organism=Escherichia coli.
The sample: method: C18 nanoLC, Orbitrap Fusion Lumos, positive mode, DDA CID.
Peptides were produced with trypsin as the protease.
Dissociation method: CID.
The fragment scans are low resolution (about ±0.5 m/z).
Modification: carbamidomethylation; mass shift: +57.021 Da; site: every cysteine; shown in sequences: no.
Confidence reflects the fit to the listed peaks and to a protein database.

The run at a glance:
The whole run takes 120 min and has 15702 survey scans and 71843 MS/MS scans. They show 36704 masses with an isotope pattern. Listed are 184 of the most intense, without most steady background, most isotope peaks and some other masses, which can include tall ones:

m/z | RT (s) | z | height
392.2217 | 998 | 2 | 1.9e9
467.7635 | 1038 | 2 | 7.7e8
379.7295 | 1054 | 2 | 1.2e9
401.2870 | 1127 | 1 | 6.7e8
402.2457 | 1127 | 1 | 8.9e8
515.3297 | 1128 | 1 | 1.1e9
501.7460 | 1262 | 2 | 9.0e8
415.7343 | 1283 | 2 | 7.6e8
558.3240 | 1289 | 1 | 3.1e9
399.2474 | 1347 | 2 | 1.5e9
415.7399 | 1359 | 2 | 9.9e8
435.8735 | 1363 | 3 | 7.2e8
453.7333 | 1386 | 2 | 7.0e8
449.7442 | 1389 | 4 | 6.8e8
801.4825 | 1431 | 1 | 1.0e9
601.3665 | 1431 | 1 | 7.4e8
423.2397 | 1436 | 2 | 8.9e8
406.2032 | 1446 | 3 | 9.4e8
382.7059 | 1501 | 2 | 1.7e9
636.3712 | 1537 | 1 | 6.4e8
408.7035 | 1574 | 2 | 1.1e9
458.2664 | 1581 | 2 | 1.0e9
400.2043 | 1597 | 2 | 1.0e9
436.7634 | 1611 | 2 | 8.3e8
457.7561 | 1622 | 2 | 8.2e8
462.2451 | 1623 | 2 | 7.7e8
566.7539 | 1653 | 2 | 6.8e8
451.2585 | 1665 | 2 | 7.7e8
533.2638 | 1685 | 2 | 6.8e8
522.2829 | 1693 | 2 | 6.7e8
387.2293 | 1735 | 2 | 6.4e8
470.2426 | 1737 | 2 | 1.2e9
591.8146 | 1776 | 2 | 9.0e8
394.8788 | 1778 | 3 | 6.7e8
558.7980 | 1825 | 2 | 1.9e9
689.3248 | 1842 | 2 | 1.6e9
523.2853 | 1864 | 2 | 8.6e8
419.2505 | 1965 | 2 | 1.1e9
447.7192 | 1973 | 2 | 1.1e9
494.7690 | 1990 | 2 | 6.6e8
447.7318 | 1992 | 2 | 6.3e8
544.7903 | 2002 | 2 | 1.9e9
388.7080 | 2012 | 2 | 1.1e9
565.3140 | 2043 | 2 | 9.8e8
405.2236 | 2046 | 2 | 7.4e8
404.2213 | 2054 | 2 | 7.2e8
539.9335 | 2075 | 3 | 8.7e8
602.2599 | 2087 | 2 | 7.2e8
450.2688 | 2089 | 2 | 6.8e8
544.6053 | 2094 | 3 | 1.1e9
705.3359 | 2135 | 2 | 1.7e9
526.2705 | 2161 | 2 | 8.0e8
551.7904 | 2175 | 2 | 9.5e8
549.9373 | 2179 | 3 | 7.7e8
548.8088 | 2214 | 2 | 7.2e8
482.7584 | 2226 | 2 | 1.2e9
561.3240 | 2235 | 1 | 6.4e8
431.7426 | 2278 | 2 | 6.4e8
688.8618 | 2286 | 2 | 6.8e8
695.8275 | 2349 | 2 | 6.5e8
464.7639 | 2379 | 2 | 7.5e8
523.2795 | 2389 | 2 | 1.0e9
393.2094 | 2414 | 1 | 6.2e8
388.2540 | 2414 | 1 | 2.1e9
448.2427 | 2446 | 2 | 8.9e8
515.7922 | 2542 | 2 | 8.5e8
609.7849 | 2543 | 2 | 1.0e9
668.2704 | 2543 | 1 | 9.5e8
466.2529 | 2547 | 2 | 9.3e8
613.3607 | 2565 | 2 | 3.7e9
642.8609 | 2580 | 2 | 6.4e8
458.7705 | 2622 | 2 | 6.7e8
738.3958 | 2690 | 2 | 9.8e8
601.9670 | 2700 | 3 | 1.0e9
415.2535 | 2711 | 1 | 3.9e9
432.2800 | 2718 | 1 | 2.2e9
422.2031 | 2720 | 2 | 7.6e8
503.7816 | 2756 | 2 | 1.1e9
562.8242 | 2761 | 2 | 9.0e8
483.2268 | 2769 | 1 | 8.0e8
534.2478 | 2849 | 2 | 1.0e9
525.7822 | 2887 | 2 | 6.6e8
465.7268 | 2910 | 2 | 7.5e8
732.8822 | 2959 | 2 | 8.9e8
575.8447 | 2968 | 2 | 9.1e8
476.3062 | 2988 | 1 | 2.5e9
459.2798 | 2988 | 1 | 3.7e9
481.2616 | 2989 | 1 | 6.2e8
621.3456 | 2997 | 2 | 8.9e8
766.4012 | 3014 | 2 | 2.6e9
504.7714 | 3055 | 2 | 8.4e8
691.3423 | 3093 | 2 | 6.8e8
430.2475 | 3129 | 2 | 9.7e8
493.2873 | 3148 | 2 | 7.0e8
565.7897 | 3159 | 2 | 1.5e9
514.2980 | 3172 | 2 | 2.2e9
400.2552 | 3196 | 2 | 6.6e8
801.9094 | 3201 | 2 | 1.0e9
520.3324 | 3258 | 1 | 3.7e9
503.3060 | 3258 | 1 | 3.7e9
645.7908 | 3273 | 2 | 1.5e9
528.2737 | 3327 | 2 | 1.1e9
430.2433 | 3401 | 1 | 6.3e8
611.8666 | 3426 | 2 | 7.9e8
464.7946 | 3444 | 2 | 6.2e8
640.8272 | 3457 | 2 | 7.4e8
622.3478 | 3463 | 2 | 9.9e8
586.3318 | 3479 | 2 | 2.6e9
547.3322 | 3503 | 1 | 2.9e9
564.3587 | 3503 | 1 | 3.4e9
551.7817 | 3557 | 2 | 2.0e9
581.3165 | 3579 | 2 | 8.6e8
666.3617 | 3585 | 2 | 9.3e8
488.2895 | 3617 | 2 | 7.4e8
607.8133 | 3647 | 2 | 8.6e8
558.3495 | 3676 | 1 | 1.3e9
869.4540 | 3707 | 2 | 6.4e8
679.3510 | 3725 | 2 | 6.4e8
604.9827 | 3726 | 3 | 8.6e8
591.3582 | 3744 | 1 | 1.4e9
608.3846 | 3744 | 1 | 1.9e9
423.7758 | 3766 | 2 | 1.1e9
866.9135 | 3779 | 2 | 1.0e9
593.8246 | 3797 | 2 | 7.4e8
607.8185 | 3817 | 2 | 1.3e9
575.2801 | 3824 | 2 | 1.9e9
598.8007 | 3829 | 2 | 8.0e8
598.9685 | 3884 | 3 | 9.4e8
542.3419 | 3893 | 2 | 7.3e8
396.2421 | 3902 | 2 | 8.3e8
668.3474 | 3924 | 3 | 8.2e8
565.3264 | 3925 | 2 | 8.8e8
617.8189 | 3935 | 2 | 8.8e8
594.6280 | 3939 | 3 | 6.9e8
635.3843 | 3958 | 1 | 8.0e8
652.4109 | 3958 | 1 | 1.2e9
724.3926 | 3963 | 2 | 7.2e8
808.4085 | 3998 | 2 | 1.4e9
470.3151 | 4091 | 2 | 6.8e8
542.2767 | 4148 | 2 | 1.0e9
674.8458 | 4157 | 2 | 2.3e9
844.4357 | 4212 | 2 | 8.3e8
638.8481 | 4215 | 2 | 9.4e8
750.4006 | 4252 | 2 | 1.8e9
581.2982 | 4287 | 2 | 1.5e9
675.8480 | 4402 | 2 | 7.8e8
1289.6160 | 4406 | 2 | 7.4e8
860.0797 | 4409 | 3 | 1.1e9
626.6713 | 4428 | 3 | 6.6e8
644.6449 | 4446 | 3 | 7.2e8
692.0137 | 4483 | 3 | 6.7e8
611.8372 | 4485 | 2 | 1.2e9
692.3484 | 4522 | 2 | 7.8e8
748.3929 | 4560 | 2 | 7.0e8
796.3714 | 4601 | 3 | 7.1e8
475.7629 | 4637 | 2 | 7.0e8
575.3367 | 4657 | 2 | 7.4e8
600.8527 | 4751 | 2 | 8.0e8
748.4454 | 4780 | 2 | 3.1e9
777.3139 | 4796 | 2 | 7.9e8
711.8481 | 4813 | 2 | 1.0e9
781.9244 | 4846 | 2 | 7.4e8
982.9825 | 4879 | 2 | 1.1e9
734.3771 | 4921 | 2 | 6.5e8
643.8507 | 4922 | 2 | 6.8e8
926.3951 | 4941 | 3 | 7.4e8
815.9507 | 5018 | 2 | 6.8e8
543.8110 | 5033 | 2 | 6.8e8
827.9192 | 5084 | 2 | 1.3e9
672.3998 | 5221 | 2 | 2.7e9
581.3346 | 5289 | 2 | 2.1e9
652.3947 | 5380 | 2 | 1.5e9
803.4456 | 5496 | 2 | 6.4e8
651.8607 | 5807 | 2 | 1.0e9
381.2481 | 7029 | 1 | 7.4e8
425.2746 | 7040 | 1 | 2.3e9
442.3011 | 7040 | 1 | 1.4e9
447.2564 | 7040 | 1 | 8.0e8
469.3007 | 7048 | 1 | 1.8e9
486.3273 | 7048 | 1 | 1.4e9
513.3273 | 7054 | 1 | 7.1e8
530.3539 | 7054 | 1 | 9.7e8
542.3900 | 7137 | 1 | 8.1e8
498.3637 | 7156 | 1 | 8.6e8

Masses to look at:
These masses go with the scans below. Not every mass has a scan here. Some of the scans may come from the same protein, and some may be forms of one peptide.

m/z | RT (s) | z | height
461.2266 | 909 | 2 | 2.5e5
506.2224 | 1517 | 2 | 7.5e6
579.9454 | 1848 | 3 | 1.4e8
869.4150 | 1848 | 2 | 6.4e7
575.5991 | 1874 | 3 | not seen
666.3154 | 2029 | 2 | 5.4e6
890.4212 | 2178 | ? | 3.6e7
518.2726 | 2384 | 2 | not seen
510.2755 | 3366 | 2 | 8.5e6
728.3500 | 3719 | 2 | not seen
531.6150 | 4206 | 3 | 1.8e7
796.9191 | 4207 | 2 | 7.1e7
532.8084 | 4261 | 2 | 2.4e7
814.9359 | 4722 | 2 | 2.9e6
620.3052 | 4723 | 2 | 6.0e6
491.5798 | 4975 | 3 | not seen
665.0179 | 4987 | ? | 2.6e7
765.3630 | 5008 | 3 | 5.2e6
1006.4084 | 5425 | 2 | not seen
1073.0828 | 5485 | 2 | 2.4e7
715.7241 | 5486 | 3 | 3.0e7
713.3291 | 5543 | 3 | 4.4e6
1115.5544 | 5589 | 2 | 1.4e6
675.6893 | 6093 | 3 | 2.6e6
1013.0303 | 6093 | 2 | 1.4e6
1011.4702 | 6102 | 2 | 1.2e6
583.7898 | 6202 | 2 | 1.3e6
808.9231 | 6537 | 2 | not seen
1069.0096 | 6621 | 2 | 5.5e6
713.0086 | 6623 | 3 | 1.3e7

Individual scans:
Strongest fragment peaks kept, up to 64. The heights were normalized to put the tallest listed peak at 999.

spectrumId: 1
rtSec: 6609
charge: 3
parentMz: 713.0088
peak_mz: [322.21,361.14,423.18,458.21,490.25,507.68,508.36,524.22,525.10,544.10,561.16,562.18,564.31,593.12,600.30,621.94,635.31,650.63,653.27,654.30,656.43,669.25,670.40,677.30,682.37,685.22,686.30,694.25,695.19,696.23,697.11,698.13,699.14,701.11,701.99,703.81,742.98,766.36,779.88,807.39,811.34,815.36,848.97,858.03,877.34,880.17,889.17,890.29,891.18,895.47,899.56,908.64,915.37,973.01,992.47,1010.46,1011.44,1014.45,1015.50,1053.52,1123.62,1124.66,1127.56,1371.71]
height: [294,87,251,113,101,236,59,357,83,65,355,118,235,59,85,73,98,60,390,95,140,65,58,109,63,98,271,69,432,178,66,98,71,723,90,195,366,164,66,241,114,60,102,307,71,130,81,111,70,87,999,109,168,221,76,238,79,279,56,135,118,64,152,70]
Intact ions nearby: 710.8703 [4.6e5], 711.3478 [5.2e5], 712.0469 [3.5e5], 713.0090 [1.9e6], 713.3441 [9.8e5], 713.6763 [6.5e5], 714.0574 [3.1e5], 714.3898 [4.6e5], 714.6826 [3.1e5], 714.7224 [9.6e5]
Assignment: M[Oxidation]NVEAPQEVIDELETTFR [almost certain]
Protein: Small ribosomal subunit protein bS6 (rpsF, P0A4D1)
Fragment assignments:
- 322.21: y2
- 423.18: y3
- 524.22: y4
- 653.27: y5
- 766.36: y6
- 895.47: y7
- 1010.46: y8
- 1123.62: y9
- 889.17: y15(2+)
- 361.14: b3
- 490.25: b4
- 561.16: b5
- 915.37: b8
- 1014.45: b9
- 507.68: b9(2+)
- 1127.56: b10
- 564.31: b10(2+)
- 621.94: b11(2+)
- 1371.71: b12
- 686.30: b12(2+)
- 742.98: b13(2+)
- 807.39: b14(2+)
- 858.03: b15(2+)
- 908.64: b16(2+)
- 635.31: y5-H2O
- 877.34: y7-H2O
- 992.47: y8-H2O
- 779.88: y13-H2O(2+)
- 815.36: y14-H2O(2+)
- 544.10: b5-NH3
- 677.30: b12-H2O(2+)
- 848.97: b15-H2O(2+)
- 899.56: b16-H2O(2+)
- 973.01: b17-H2O(2+)
- 525.10: y4+i
- 654.30: y5+i
- 1011.44: y8+i
- 1015.50: b9+i
- 1124.66: y9+i

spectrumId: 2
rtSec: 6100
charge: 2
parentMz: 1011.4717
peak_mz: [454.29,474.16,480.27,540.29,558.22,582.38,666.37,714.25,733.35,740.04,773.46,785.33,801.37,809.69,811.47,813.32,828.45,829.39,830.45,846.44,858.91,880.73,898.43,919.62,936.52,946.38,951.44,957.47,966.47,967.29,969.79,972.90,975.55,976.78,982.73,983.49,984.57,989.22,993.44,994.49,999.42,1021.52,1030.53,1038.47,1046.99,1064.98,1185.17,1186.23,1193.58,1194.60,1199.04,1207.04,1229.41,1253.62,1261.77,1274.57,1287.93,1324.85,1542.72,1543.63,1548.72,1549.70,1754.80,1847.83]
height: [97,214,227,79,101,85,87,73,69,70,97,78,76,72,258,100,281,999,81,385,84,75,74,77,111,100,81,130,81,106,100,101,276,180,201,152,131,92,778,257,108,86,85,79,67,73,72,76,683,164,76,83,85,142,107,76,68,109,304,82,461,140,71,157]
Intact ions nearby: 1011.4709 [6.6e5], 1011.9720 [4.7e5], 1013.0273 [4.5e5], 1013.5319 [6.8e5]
Assignment: [Gln->pyro-Glu]-QRPDAYDYAWLADALDR [almost certain]
Protein: Protein HemY (hemY, P0ACB9)
Fragment assignments:
- 474.16: y4
- 773.46: y7
- 1030.53: y9
- 1193.58: y10
- 1542.72: y13
- 1754.80: y15
- 480.27: b4
- 714.25: b6
- 829.39: b7
- 1548.72: b13
- 1847.83: b16
- 811.47: b7-H2O
- 801.37: a7
- 830.45: b7+i
- 1194.60: y10+i
- 1543.63: y13+i
- 1549.70: b13+i

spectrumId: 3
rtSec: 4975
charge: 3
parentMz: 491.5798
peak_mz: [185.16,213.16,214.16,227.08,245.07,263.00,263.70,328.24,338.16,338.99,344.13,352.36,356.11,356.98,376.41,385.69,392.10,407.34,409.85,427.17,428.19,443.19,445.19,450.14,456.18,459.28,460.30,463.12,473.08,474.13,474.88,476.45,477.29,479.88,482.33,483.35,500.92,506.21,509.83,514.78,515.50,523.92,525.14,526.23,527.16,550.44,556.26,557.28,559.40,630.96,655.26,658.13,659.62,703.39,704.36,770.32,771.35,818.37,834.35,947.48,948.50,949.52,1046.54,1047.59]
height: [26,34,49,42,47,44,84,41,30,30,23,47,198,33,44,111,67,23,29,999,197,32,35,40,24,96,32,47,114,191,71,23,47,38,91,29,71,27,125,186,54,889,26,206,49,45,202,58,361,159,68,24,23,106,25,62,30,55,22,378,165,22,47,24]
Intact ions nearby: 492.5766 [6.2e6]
Assignment: IVTEIFDEVAEAH [almost certain]
Protein: Lysine--tRNA ligase, heat inducible (lysU, P0A8N6)
Fragment assignments:
- 227.08: y2
- 356.11: y3
- 427.17: y4
- 526.23: y5
- 263.70: y5(2+)
- 655.26: y6
- 328.24: y6(2+)
- 770.32: y7
- 385.69: y7(2+)
- 459.28: y8(2+)
- 630.96: y11(2+)
- 213.16: b2
- 443.19: b4
- 556.26: b5
- 703.39: b6
- 818.37: b7
- 947.48: b8
- 474.13: b8(2+)
- 1046.54: b9
- 523.92: b9(2+)
- 559.40: b10(2+)
- 338.16: y3-H2O
- 514.78: b9-H2O(2+)
- 185.16: a2
- 356.98: y3+i
- 428.19: y4+i
- 527.16: y5+i
- 557.28: b5+i
- 704.36: b6+i
- 771.35: y7+i
- 948.50: b8+i
- 1047.59: b9+i

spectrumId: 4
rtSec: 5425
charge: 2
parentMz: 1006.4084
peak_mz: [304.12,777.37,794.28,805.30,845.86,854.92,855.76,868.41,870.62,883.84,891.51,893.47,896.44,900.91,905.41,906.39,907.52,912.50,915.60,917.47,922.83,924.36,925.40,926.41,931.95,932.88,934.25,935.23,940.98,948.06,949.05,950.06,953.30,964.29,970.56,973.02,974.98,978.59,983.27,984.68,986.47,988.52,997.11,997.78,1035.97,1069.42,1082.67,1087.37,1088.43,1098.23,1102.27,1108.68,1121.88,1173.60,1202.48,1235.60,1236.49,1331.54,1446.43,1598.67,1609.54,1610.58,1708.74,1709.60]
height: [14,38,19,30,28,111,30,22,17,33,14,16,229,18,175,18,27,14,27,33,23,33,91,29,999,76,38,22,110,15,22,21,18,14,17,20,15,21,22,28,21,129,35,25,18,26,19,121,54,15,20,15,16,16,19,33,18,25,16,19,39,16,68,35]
Assignment: AAGDDEAM[Oxidation]FYDEDYVTAL [highly likely]
Protein: Lysine--tRNA ligase, heat inducible (lysU, P0A8N6)
Fragment assignments:
- 925.40: y8
- 1235.60: y10
- 777.37: b8
- 924.36: b9
- 1087.37: b10
- 1202.48: b11
- 1331.54: b12
- 1609.54: b14
- 1708.74: b15
- 907.52: y8-H2O
- 1069.42: b10-H2O
- 896.44: a9
- 926.41: y8+i
- 1236.49: y10+i
- 1610.58: b14+i
- 1709.60: b15+i

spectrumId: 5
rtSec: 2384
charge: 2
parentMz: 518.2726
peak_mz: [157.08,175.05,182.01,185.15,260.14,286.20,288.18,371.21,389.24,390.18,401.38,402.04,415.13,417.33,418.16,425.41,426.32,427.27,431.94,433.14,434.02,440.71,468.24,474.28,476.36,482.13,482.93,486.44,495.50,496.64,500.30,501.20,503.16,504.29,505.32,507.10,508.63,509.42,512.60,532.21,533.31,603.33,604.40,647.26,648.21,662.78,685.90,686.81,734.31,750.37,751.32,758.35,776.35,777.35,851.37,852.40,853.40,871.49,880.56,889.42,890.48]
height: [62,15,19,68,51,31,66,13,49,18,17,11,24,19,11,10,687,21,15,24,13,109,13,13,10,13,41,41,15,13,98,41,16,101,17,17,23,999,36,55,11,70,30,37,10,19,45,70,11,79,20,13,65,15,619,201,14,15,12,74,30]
Assignment: AITM[Oxidation]VDELK [almost certain]
Protein: Adenylosuccinate lyase (purB, P0AB89)
Fragment assignments:
- 260.14: y2
- 389.24: y3
- 504.29: y4
- 603.33: y5
- 750.37: y6
- 851.37: y7
- 426.32: y7(2+)
- 482.93: y8(2+)
- 185.15: b2
- 286.20: b3
- 433.14: b4
- 532.21: b5
- 647.26: b6
- 776.35: b7
- 889.42: b8
- 415.13: b4-H2O
- 157.08: a2
- 509.42: prec-H2O(2+)
- 390.18: y3+i
- 505.32: y4+i
- 533.31: b5+i
- 604.40: y5+i
- 648.21: b6+i
- 751.32: y6+i
- 777.35: b7+i
- 852.40: y7+i
- 890.48: b8+i

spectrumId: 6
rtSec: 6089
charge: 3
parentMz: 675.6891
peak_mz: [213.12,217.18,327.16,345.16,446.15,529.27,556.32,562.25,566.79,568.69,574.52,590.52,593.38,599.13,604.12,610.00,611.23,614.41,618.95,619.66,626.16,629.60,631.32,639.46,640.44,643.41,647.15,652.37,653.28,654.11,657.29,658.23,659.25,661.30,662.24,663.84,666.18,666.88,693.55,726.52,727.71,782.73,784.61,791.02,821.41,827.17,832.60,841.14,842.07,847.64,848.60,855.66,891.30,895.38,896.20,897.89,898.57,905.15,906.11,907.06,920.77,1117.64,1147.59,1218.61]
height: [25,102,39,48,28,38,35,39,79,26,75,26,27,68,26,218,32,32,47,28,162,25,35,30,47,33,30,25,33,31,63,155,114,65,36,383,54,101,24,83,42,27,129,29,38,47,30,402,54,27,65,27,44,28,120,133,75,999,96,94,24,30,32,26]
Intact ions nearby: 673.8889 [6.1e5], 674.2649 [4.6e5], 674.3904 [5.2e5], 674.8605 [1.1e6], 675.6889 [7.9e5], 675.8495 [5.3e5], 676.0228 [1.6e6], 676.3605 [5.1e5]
Assignment: IVTEIFDEVAEAHLIQPT [almost certain]
Protein: Lysine--tRNA ligase, heat inducible (lysU, P0A8N6)
Fragment assignments:
- 217.18: y2
- 345.16: y3
- 213.12: b2
- 556.32: b5
- 1117.64: b10
- 784.61: b14(2+)
- 841.14: b15(2+)
- 905.15: b16(2+)
- 327.16: y3-H2O
- 726.52: y13-H2O(2+)
- 897.89: y16-H2O(2+)
- 896.20: b16-H2O(2+)

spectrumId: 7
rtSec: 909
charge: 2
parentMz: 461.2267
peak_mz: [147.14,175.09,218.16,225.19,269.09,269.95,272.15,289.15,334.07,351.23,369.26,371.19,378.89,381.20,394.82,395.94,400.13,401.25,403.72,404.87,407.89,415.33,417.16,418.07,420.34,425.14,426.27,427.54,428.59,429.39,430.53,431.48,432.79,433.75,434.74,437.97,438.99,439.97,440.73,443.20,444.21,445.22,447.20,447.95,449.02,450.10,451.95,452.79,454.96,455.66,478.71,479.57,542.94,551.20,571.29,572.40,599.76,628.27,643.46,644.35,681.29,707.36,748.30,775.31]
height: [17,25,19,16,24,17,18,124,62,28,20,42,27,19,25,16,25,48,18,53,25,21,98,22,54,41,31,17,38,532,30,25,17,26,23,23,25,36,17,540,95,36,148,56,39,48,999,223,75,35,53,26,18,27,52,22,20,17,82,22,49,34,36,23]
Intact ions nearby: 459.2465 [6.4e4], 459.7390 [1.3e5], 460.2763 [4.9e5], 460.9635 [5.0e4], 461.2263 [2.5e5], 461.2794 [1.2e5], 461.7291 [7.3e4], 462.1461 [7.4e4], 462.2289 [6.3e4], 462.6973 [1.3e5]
Assignment: RVDAEGM[Oxidation]K [highly likely]
Protein: Adenylosuccinate lyase (purB, P0AB89)
Fragment assignments:
- 147.14: y1
- 351.23: y3
- 551.20: y5
- 371.19: b3
- 571.29: b5
- 775.31: b7
- 748.30: y7-NH3
- 425.14: b4-NH3
- 451.95: prec-H2O(2+)
- 572.40: b5+i

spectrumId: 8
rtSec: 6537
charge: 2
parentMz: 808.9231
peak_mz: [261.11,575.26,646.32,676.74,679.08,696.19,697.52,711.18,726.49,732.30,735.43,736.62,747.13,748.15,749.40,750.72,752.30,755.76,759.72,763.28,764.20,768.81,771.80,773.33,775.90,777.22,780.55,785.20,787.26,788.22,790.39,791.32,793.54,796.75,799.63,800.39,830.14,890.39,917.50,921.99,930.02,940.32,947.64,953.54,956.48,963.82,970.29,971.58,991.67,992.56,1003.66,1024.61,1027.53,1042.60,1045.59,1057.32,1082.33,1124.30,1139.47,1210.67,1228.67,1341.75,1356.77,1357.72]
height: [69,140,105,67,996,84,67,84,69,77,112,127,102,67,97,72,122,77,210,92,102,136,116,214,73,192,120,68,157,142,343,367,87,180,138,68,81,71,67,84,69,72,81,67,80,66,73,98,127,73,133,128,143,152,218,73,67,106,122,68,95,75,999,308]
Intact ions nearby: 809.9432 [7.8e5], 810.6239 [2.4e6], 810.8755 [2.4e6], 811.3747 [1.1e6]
Assignment: M[Oxidation]IPDVSQALAWLEK [almost certain]
Protein: Glutamate--cysteine ligase (gshA, Q8X900)
Fragment assignments:
- 575.26: y4
- 646.32: y5
- 759.72: y6
- 1045.59: y9
- 1356.77: y12
- 679.08: y12(2+)
- 735.43: y13(2+)
- 261.11: b2
- 787.26: b7
- 971.58: b9
- 1042.60: b10
- 1228.67: b11
- 1341.75: b12
- 1027.53: y9-H2O
- 726.49: y13-H2O(2+)
- 953.54: b9-H2O
- 1024.61: b10-H2O
- 1210.67: b11-H2O
- 1357.72: y12+i

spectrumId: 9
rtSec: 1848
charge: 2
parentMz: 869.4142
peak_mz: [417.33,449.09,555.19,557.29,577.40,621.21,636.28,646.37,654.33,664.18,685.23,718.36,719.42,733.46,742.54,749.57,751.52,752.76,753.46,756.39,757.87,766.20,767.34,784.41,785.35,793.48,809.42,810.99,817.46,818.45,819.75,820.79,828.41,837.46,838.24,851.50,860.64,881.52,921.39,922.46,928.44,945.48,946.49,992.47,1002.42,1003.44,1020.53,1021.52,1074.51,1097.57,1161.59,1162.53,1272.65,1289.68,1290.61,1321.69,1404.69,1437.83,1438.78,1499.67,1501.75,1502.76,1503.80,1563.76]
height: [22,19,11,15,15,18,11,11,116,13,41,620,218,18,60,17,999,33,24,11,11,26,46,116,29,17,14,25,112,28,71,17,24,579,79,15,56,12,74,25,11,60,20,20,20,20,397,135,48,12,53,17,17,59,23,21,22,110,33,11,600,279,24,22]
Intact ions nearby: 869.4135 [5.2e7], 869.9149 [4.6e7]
Assignment: VHPDQSEQVPGM[Oxidation]IER [almost certain]
Protein: Small ribosomal subunit protein bS6 (rpsF, P0A4D1)
Fragment assignments:
- 417.33: y3
- 718.36: y6
- 817.46: y7
- 945.48: y8
- 1074.51: y9
- 1161.59: y10
- 1289.68: y11
- 1404.69: y12
- 1501.75: y13
- 751.52: y13(2+)
- 921.39: b8
- 1020.53: b9
- 1321.69: b12
- 1563.76: b14
- 742.54: y13-H2O(2+)
- 810.99: y14-H2O(2+)
- 646.37: b6-H2O
- 860.64: prec-H2O(2+)
- 719.42: y6+i
- 818.45: y7+i
- 922.46: b8+i
- 946.49: y8+i
- 1021.52: b9+i
- 1162.53: y10+i
- 1290.61: y11+i
- 1502.76: y13+i

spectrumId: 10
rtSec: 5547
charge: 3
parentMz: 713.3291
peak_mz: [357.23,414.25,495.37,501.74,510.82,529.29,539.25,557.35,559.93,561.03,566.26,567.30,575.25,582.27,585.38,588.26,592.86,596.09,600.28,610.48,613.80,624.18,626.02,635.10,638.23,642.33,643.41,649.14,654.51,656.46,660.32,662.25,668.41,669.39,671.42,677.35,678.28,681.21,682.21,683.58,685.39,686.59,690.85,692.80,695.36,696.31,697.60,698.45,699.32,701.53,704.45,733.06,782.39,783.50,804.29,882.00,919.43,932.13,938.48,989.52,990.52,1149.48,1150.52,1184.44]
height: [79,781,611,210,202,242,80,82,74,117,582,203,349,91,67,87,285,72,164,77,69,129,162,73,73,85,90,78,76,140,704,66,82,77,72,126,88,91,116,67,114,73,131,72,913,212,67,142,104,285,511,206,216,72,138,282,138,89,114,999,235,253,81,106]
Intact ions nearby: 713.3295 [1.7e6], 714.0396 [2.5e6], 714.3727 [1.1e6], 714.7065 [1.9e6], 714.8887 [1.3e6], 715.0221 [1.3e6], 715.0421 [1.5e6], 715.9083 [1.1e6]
Assignment: QQEM[Oxidation]EAADTEPFAVWLEK [highly likely]
Protein: Glutamate--cysteine ligase (gshA, Q8X900)
Fragment assignments:
- 575.25: y4
- 989.52: y8
- 495.37: y8(2+)
- 559.93: y9(2+)
- 610.48: y10(2+)
- 662.25: b5
- 804.29: b7
- 919.43: b8
- 510.82: b9(2+)
- 1149.48: b10
- 624.18: b11(2+)
- 733.06: b13(2+)
- 782.39: b14(2+)
- 932.13: b16(2+)
- 501.74: b9-H2O(2+)
- 566.26: b10-H2O(2+)
- 990.52: y8+i
- 1150.52: b10+i

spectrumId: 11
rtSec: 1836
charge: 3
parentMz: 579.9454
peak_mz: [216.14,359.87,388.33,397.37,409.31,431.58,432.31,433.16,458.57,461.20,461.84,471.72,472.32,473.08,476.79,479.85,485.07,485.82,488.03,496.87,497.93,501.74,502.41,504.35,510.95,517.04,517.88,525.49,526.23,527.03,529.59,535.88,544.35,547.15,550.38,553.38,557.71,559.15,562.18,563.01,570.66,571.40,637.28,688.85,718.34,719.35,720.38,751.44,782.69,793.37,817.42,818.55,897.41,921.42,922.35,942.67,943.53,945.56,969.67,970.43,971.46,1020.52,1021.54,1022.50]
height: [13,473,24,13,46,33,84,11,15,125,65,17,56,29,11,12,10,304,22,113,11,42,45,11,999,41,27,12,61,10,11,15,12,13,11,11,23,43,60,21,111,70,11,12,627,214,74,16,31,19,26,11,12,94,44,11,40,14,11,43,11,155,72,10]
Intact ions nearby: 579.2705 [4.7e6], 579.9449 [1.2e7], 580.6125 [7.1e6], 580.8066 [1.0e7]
The same neutral mass as scan 9, in a different charge state and at about the same time. The peaks in common include scan 9's b8, b9, y6 and y7.
Assignment: VHPDQSEQVPGM[Oxidation]IER [highly likely]
Protein: Small ribosomal subunit protein bS6 (rpsF, P0A4D1)
Fragment assignments:
- 718.34: y6
- 359.87: y6(2+)
- 817.42: y7
- 409.31: y7(2+)
- 921.42: b8
- 461.20: b8(2+)
- 1020.52: b9
- 510.95: b9(2+)
- 782.69: b14(2+)
- 388.33: b7-H2O(2+)
- 501.74: b9-H2O(2+)
- 719.35: y6+i
- 818.55: y7+i
- 922.35: b8+i
- 1021.54: b9+i

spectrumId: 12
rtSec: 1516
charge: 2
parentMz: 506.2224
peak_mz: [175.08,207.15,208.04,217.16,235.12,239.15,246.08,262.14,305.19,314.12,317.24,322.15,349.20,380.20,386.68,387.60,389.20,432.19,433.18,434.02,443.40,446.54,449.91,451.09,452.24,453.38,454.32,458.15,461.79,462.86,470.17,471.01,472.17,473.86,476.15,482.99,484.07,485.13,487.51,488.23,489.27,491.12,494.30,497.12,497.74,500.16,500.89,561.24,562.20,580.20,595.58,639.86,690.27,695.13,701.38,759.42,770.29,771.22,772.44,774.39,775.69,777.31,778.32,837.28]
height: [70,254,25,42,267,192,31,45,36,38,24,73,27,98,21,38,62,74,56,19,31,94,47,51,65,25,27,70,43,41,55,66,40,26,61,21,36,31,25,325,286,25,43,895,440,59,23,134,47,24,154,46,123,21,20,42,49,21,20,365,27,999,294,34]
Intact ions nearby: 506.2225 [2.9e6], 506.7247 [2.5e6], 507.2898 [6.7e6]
Assignment: SFSEEDAAR [almost certain]
Protein: Adenylosuccinate lyase (purB, P0AB89)
Fragment assignments:
- 175.08: y1
- 246.08: y2
- 317.24: y3
- 432.19: y4
- 561.24: y5
- 690.27: y6
- 777.31: y7
- 235.12: b2
- 322.15: b3
- 451.09: b4
- 580.20: b5
- 837.28: b8
- 380.20: y7-H2O(2+)
- 207.15: a2
- 497.12: prec-H2O(2+)
- 778.32: y7+i

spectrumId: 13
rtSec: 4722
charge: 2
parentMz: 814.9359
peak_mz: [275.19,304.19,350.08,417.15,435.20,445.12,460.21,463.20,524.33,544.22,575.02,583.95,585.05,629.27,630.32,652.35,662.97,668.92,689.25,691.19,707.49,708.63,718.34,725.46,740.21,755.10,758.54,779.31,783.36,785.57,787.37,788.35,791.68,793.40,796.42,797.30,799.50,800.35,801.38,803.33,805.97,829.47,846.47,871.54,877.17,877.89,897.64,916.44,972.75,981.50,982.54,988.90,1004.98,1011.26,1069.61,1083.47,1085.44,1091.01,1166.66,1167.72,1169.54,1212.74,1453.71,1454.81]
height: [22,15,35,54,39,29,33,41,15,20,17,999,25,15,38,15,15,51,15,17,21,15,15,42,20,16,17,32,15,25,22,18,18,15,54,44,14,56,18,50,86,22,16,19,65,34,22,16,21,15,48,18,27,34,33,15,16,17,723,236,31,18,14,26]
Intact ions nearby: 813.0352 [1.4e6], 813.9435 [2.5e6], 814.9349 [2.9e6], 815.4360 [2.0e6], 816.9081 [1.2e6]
Assignment: EYGLPPTAGLGIGIDR [almost certain]
Protein: Lysine--tRNA ligase, heat inducible (lysU, P0A8N6)
Fragment assignments:
- 460.21: y4
- 630.32: y6
- 800.35: y8
- 1069.61: y11
- 1166.66: y12
- 583.95: y12(2+)
- 668.92: y14(2+)
- 350.08: b3
- 463.20: b4
- 829.47: b8
- 1169.54: b12
- 1454.81: b15
- 725.46: y7-H2O
- 275.19: b2-H2O
- 445.12: b4-H2O
- 435.20: a4
- 805.97: prec-H2O(2+)
- 1167.72: y12+i

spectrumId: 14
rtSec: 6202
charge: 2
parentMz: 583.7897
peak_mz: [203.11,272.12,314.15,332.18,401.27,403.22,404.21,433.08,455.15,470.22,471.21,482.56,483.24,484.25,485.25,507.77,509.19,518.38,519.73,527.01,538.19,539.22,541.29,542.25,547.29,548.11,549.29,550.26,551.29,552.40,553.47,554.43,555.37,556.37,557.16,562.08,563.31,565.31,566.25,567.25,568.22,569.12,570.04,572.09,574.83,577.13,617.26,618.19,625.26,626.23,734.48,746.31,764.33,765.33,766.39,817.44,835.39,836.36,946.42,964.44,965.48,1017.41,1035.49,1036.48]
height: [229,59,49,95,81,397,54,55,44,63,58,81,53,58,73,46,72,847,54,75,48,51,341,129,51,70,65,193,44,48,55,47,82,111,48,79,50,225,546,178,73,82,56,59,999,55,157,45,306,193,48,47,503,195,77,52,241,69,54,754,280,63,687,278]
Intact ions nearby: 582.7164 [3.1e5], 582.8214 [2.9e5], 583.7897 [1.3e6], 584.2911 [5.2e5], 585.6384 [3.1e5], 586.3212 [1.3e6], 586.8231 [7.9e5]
Assignment: WITTDFAEAL [almost certain]
Protein: Glutamate--cysteine ligase (gshA, Q8X900)
Fragment assignments:
- 203.11: y2
- 332.18: y3
- 403.22: y4
- 550.26: y5
- 401.27: b3
- 617.26: b5
- 764.33: b6
- 835.39: b7
- 964.44: b8
- 1035.49: b9
- 314.15: y3-H2O
- 484.25: b4-H2O
- 746.31: b6-H2O
- 817.44: b7-H2O
- 946.42: b8-H2O
- 1017.41: b9-H2O
- 272.12: a2
- 574.83: prec-H2O(2+)
- 404.21: y4+i
- 551.29: y5+i
- 618.19: b5+i
- 765.33: b6+i
- 836.36: b7+i
- 965.48: b8+i
- 1036.48: b9+i

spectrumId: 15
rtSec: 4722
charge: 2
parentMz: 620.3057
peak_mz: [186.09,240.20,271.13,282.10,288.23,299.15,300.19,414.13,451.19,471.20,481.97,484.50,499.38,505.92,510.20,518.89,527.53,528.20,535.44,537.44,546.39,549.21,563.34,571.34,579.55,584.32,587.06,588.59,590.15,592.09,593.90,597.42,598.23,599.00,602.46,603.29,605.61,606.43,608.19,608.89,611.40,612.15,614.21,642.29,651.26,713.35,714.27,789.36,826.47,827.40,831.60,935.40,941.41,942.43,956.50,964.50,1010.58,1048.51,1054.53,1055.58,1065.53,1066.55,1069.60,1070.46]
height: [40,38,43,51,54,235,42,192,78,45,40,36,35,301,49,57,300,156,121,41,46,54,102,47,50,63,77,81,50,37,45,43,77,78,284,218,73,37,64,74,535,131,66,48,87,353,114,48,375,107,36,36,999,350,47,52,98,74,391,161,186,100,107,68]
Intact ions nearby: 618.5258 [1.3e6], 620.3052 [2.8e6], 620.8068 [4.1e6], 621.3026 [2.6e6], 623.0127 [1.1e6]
Assignment: NALDLDM[Oxidation]YLR [almost certain]
Protein: Lysine--tRNA ligase, heat inducible (lysU, P0A8N6) (or a close relative)
Fragment assignments:
- 288.23: y2
- 451.19: y3
- 598.23: y4
- 713.35: y5
- 826.47: y6
- 941.41: y7
- 471.20: y7(2+)
- 1054.53: y8
- 528.20: y8(2+)
- 563.34: y9(2+)
- 186.09: b2
- 299.15: b3
- 414.13: b4
- 642.29: b6
- 789.36: b7
- 1065.53: b9
- 282.10: b3-NH3
- 510.20: b5-NH3
- 935.40: b8-NH3
- 1048.51: b9-NH3
- 611.40: prec-H2O(2+)
- 714.27: y5+i
- 827.40: y6+i
- 942.43: y7+i
- 1055.58: y8+i
- 1066.55: b9+i

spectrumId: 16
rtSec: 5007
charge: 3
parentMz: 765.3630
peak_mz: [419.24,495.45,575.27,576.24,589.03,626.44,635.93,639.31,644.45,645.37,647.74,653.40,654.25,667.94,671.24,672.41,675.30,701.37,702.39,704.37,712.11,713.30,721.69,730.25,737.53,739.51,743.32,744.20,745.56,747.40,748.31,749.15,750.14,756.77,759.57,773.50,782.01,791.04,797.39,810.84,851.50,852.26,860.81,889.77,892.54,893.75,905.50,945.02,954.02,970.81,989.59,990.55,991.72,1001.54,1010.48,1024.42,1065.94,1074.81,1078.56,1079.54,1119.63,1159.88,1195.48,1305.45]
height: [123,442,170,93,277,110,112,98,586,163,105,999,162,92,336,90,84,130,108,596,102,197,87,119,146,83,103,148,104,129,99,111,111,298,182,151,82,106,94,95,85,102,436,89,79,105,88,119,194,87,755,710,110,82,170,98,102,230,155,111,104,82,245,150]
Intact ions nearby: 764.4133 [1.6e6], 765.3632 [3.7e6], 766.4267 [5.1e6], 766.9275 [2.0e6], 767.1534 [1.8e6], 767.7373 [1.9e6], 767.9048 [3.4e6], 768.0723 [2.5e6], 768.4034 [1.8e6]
Compared with scan 10, the neutral mass is about 156.10 Da heavier. Recurring here: that scan's y4, y8 and y8(2+). Shifted by that mass, divided by the ion's charge: that scan's b9(2+) to 589.03 (b10(2+) here), b10 to 1305.45 (b11 here), b13(2+) to 810.84 (b14(2+) here), b14(2+) to 860.81 (b15(2+) here).
Assignment: RQQEM[Oxidation]EAADTEPFAVWLEK [almost certain]
Protein: Glutamate--cysteine ligase (gshA, Q8X900)
Fragment assignments:
- 575.27: y4
- 745.56: y6
- 892.54: y7
- 989.59: y8
- 495.45: y8(2+)
- 667.94: y11(2+)
- 589.03: b10(2+)
- 1305.45: b11
- 653.40: b11(2+)
- 810.84: b14(2+)
- 860.81: b15(2+)
- 1074.81: b18(2+)
- 671.24: b5-H2O
- 644.45: b11-H2O(2+)
- 851.50: b15-H2O(2+)
- 759.57: prec-H2O(3+)
- 672.41: b5-H2O+i

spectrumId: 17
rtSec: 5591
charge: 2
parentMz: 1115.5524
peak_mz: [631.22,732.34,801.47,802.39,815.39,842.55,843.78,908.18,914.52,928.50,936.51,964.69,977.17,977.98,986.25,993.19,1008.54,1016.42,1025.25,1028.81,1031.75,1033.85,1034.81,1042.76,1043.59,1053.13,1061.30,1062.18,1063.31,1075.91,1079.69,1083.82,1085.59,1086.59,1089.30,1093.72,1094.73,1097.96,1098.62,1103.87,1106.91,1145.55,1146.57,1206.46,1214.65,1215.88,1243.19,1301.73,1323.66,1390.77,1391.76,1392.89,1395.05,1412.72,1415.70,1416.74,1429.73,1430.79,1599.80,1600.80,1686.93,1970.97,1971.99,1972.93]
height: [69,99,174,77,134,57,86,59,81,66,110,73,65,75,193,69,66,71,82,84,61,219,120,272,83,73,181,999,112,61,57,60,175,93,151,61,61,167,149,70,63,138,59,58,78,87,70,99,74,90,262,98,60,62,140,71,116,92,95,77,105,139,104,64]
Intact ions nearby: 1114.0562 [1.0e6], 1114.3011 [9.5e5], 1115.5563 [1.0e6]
Assignment: VNPIDFENSEGNLGLSNAVLQ [almost certain]
Protein: Adenylosuccinate lyase (purB, P0AB89)
Fragment assignments:
- 631.22: y6
- 801.47: y8
- 914.52: y9
- 1085.59: y11
- 1214.65: y12
- 1301.73: y13
- 1415.70: y14
- 815.39: b7
- 1016.42: b9
- 1145.55: b10
- 1429.73: b13
- 1599.80: b15
- 1686.93: b16
- 1970.97: b19
- 1412.72: b13-NH3
- 802.39: y8+i
- 1086.59: y11+i
- 1146.57: b10+i
- 1416.74: y14+i
- 1430.79: b13+i
- 1600.80: b15+i
- 1971.99: b19+i

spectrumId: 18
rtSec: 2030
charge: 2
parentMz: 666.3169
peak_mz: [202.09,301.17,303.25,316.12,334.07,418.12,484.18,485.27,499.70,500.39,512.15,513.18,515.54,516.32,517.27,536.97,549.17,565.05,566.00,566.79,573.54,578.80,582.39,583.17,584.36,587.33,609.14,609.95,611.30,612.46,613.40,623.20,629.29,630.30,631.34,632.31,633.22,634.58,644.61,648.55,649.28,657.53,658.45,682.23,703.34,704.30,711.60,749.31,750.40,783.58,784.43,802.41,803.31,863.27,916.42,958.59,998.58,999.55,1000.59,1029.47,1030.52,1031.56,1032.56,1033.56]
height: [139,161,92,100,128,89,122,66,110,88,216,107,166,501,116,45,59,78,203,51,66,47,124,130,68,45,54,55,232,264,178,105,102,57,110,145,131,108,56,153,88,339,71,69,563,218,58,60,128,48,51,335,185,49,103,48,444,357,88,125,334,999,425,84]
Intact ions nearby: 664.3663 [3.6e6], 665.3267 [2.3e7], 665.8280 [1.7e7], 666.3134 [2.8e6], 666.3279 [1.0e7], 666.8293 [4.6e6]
Assignment: EGM[Oxidation]PVVADVDQR [almost certain]
Protein: Uncharacterized transcriptional regulator YjhU (yjhU, P39356)
Fragment assignments:
- 303.25: y2
- 418.12: y3
- 517.27: y4
- 632.31: y5
- 703.34: y6
- 802.41: y7
- 998.58: y9
- 499.70: y9(2+)
- 573.54: y10(2+)
- 334.07: b3
- 629.29: b6
- 1029.47: b10
- 784.43: y7-H2O
- 316.12: b3-H2O
- 512.15: b5-H2O
- 611.30: b6-H2O
- 682.23: b7-H2O
- 657.53: prec-H2O(2+)
- 704.30: y6+i
- 803.31: y7+i
- 999.55: y9+i

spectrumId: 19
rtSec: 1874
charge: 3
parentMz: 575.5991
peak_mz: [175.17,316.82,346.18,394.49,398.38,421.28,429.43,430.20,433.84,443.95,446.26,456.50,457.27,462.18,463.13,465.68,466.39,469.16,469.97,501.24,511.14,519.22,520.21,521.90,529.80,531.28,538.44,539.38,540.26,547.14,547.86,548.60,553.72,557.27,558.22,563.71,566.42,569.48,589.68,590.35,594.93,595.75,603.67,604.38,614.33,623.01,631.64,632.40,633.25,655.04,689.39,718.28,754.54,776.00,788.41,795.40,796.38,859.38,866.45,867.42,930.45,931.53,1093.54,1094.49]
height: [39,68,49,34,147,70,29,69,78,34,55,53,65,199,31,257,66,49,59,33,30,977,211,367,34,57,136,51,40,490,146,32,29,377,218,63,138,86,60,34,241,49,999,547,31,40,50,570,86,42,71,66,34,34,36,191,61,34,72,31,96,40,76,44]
Assignment: no confident match

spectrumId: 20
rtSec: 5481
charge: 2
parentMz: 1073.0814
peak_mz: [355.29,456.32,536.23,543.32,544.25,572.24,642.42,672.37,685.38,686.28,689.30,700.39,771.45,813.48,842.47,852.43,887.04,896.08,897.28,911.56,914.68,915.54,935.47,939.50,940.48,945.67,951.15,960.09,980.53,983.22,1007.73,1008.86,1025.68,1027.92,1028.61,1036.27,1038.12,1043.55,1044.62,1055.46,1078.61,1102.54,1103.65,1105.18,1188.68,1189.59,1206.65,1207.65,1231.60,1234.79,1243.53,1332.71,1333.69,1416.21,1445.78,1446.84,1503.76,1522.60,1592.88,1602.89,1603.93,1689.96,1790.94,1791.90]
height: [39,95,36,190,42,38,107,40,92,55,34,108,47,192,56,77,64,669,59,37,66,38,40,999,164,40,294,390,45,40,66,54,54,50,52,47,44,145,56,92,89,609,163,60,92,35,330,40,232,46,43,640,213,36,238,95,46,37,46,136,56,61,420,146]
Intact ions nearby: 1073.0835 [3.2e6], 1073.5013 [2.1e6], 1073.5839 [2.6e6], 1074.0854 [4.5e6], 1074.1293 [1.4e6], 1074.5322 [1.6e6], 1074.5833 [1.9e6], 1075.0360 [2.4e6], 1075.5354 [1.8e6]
Assignment: LIQPTFITEYPAEVSPLAR [almost certain]
Protein: Lysine--tRNA ligase, heat inducible (lysU, P0A8N6) (or a close relative)
Fragment assignments:
- 456.32: y4
- 543.32: y5
- 642.42: y6
- 771.45: y7
- 842.47: y8
- 939.50: y9
- 1102.54: y10
- 1231.60: y11
- 1332.71: y12
- 1445.78: y13
- 1592.88: y14
- 1790.94: y16
- 896.08: y16(2+)
- 960.09: y17(2+)
- 355.29: b3
- 700.39: b6
- 813.48: b7
- 914.68: b8
- 1043.55: b9
- 1206.65: b10
- 1503.76: b13
- 1602.89: b14
- 1689.96: b15
- 887.04: y16-H2O(2+)
- 951.15: y17-H2O(2+)
- 536.23: b5-NH3
- 1025.68: b9-H2O
- 1188.68: b10-H2O
- 672.37: a6
- 544.25: y5+i
- 915.54: b8+i
- 940.48: y9+i
- 1044.62: b9+i
- 1103.65: y10+i
- 1207.65: b10+i
- 1333.69: y12+i
- 1446.84: y13+i
- 1603.93: b14+i
- 1791.90: y16+i

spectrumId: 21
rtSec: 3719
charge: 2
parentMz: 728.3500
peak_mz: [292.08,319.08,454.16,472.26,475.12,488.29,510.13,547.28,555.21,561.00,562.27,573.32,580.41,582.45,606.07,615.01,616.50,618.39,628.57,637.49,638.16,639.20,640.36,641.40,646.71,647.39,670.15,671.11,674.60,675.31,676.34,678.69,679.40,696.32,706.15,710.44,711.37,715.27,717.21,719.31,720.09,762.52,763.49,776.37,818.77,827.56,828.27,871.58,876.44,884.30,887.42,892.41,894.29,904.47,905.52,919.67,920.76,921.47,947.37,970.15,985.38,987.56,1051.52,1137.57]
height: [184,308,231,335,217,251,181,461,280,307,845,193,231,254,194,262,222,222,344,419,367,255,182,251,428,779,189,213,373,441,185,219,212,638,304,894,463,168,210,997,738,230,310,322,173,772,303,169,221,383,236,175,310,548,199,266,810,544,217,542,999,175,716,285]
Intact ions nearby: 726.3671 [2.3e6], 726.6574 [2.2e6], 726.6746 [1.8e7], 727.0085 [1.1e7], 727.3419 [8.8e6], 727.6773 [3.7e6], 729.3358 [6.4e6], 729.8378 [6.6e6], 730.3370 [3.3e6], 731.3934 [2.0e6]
Assignment: YGALM[Oxidation]QTISGVHY [almost certain]
Protein: Glutamate--cysteine ligase (gshA, Q8X900)
Fragment assignments:
- 319.08: y2
- 475.12: y4
- 562.27: y5
- 675.31: y6
- 776.37: y7
- 904.47: y8
- 1051.52: y9
- 618.39: y11(2+)
- 292.08: b3
- 894.29: b8
- 1137.57: b11
- 887.42: y8-NH3
- 876.44: b8-H2O
- 719.31: prec-H2O(2+)
- 676.34: y6+i
- 905.52: y8+i

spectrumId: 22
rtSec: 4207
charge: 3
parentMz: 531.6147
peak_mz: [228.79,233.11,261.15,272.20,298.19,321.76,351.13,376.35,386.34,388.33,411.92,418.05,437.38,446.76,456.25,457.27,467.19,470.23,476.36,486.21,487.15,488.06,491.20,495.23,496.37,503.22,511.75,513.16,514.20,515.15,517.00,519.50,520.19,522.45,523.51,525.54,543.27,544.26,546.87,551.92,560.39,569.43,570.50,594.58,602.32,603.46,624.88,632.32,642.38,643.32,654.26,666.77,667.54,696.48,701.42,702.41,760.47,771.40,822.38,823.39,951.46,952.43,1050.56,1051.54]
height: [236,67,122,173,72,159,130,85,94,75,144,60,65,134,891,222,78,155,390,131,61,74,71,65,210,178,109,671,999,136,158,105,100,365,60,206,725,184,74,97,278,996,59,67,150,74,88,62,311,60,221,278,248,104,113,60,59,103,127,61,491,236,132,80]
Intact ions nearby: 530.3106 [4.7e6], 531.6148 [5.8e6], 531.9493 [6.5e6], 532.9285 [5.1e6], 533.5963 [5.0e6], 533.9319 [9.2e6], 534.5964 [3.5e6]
Relative to scan 20, the neutral mass is about 552.33 Da lighter. Shared peaks include scan 20's y4, y5, y6 and y7. Moved by the same mass: scan 20's b7 to 261.15 (b2 here), b9 to 491.20 (b4 here), b10 to 654.26 (b5 here), b13 to 951.46 (b8 here), b14 to 1050.56 (b9 here).
Assignment: FITEYPAEVSPLAR [almost certain]
Protein: Lysine--tRNA ligase, heat inducible (lysU, P0A8N6) (or a close relative)
Fragment assignments:
- 456.25: y4
- 228.79: y4(2+)
- 543.27: y5
- 272.20: y5(2+)
- 642.38: y6
- 321.76: y6(2+)
- 771.40: y7
- 386.34: y7(2+)
- 470.23: y9(2+)
- 551.92: y10(2+)
- 666.77: y12(2+)
- 261.15: b2
- 491.20: b4
- 654.26: b5
- 376.35: b6(2+)
- 822.38: b7
- 411.92: b7(2+)
- 951.46: b8
- 476.36: b8(2+)
- 1050.56: b9
- 569.43: b10(2+)
- 467.19: b8-H2O(2+)
- 560.39: b10-H2O(2+)
- 233.11: a2
- 457.27: y4+i
- 544.26: y5+i
- 643.32: y6+i
- 823.39: b7+i
- 952.43: b8+i
- 1051.54: b9+i

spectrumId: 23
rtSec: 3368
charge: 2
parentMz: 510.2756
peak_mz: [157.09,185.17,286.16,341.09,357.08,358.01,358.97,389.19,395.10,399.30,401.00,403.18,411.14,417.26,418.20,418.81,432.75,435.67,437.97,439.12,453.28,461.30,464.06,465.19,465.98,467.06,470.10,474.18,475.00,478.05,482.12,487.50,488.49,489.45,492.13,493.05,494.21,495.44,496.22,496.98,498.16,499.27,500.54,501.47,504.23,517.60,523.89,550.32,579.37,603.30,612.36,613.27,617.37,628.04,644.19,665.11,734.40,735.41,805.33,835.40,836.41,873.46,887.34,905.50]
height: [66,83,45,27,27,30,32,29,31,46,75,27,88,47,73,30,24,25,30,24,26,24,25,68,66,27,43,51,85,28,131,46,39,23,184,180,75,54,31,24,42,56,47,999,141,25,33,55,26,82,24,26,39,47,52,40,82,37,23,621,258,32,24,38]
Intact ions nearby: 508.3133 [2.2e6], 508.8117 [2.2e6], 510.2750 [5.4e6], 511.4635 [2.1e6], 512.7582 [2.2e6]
Relative to scan 5, the neutral mass is about 15.99 Da lighter. The peaks in common include that scan's b2, b3, y3, y4 and y5. Moved by the same mass, divided by the ion's charge: that scan's b4 to 417.26, b8 to 873.46, y6 to 734.40, y7 to 835.40, y8(2+) to 475.00.
Assignment: AITMVDELK [almost certain]
Protein: Adenylosuccinate lyase (purB, P0AB89)
Fragment assignments:
- 389.19: y3
- 504.23: y4
- 603.30: y5
- 734.40: y6
- 835.40: y7
- 475.00: y8(2+)
- 185.17: b2
- 286.16: b3
- 417.26: b4
- 873.46: b8
- 399.30: b4-H2O
- 613.27: b6-H2O
- 157.09: a2
- 501.47: prec-H2O(2+)
- 735.41: y6+i
- 836.41: y7+i

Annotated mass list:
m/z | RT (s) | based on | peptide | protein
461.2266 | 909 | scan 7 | RVDAEGM[Oxidation]K | purB
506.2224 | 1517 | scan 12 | SFSEEDAAR | purB
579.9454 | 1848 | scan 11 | VHPDQSEQVPGM[Oxidation]IER | rpsF
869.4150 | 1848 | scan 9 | VHPDQSEQVPGM[Oxidation]IER | rpsF
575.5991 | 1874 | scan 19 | no label | -
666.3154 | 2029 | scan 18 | EGM[Oxidation]PVVADVDQR | yjhU
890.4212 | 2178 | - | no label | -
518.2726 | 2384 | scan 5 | AITM[Oxidation]VDELK | purB
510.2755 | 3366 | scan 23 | AITMVDELK | purB
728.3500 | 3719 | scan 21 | YGALM[Oxidation]QTISGVHY | gshA
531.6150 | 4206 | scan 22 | FITEYPAEVSPLAR | lysU (or a close relative)
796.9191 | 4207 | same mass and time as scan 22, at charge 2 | FITEYPAEVSPLAR | lysU (or a close relative)
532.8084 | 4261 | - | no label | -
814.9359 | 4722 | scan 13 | EYGLPPTAGLGIGIDR | lysU
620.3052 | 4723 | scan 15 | NALDLDM[Oxidation]YLR | lysU (or a close relative)
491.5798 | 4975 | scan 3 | IVTEIFDEVAEAH | lysU
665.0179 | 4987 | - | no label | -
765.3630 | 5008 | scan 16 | RQQEM[Oxidation]EAADTEPFAVWLEK | gshA
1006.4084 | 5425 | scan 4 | AAGDDEAM[Oxidation]FYDEDYVTAL | lysU
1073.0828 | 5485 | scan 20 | LIQPTFITEYPAEVSPLAR | lysU (or a close relative)
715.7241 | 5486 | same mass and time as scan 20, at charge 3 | LIQPTFITEYPAEVSPLAR | lysU (or a close relative)
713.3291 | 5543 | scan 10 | QQEM[Oxidation]EAADTEPFAVWLEK | gshA
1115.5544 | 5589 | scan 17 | VNPIDFENSEGNLGLSNAVLQ | purB
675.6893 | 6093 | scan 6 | IVTEIFDEVAEAHLIQPT | lysU
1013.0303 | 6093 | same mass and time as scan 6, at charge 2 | IVTEIFDEVAEAHLIQPT | lysU
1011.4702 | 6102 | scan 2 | [Gln->pyro-Glu]-QRPDAYDYAWLADALDR | hemY
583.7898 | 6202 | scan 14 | WITTDFAEAL | gshA
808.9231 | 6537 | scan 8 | M[Oxidation]IPDVSQALAWLEK | gshA
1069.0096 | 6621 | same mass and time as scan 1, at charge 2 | M[Oxidation]NVEAPQEVIDELETTFR | rpsF
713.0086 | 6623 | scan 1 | M[Oxidation]NVEAPQEVIDELETTFR | rpsF

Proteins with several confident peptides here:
- Scans 1, 9 and 11: 2 peptides of Small ribosomal subunit protein bS6 (rpsF, P0A4D1). These scans cover residues 10-24 and 62-79 of its 131 residues.
- Scans 3, 4, 6, 13, 15, 20 and 22: 7 peptides of Lysine--tRNA ligase, heat inducible (lysU, P0A8N6). These scans cover residues 228-237, 371-402 and 448-481 of its 505 residues. 3 of the peptides could also come from a close relative.
- Scans 5, 7, 12, 17 and 23: 4 peptides of Adenylosuccinate lyase (purB, P0AB89). These scans cover residues 73-81, 302-322, 413-420 and 448-456 of its 456 residues.
- Scans 8, 10, 14, 16 and 21: 5 peptides of Glutamate--cysteine ligase (gshA, Q8X900). These scans cover residues 1-14, 56-65, 139-151 and 498-516 of its 518 residues.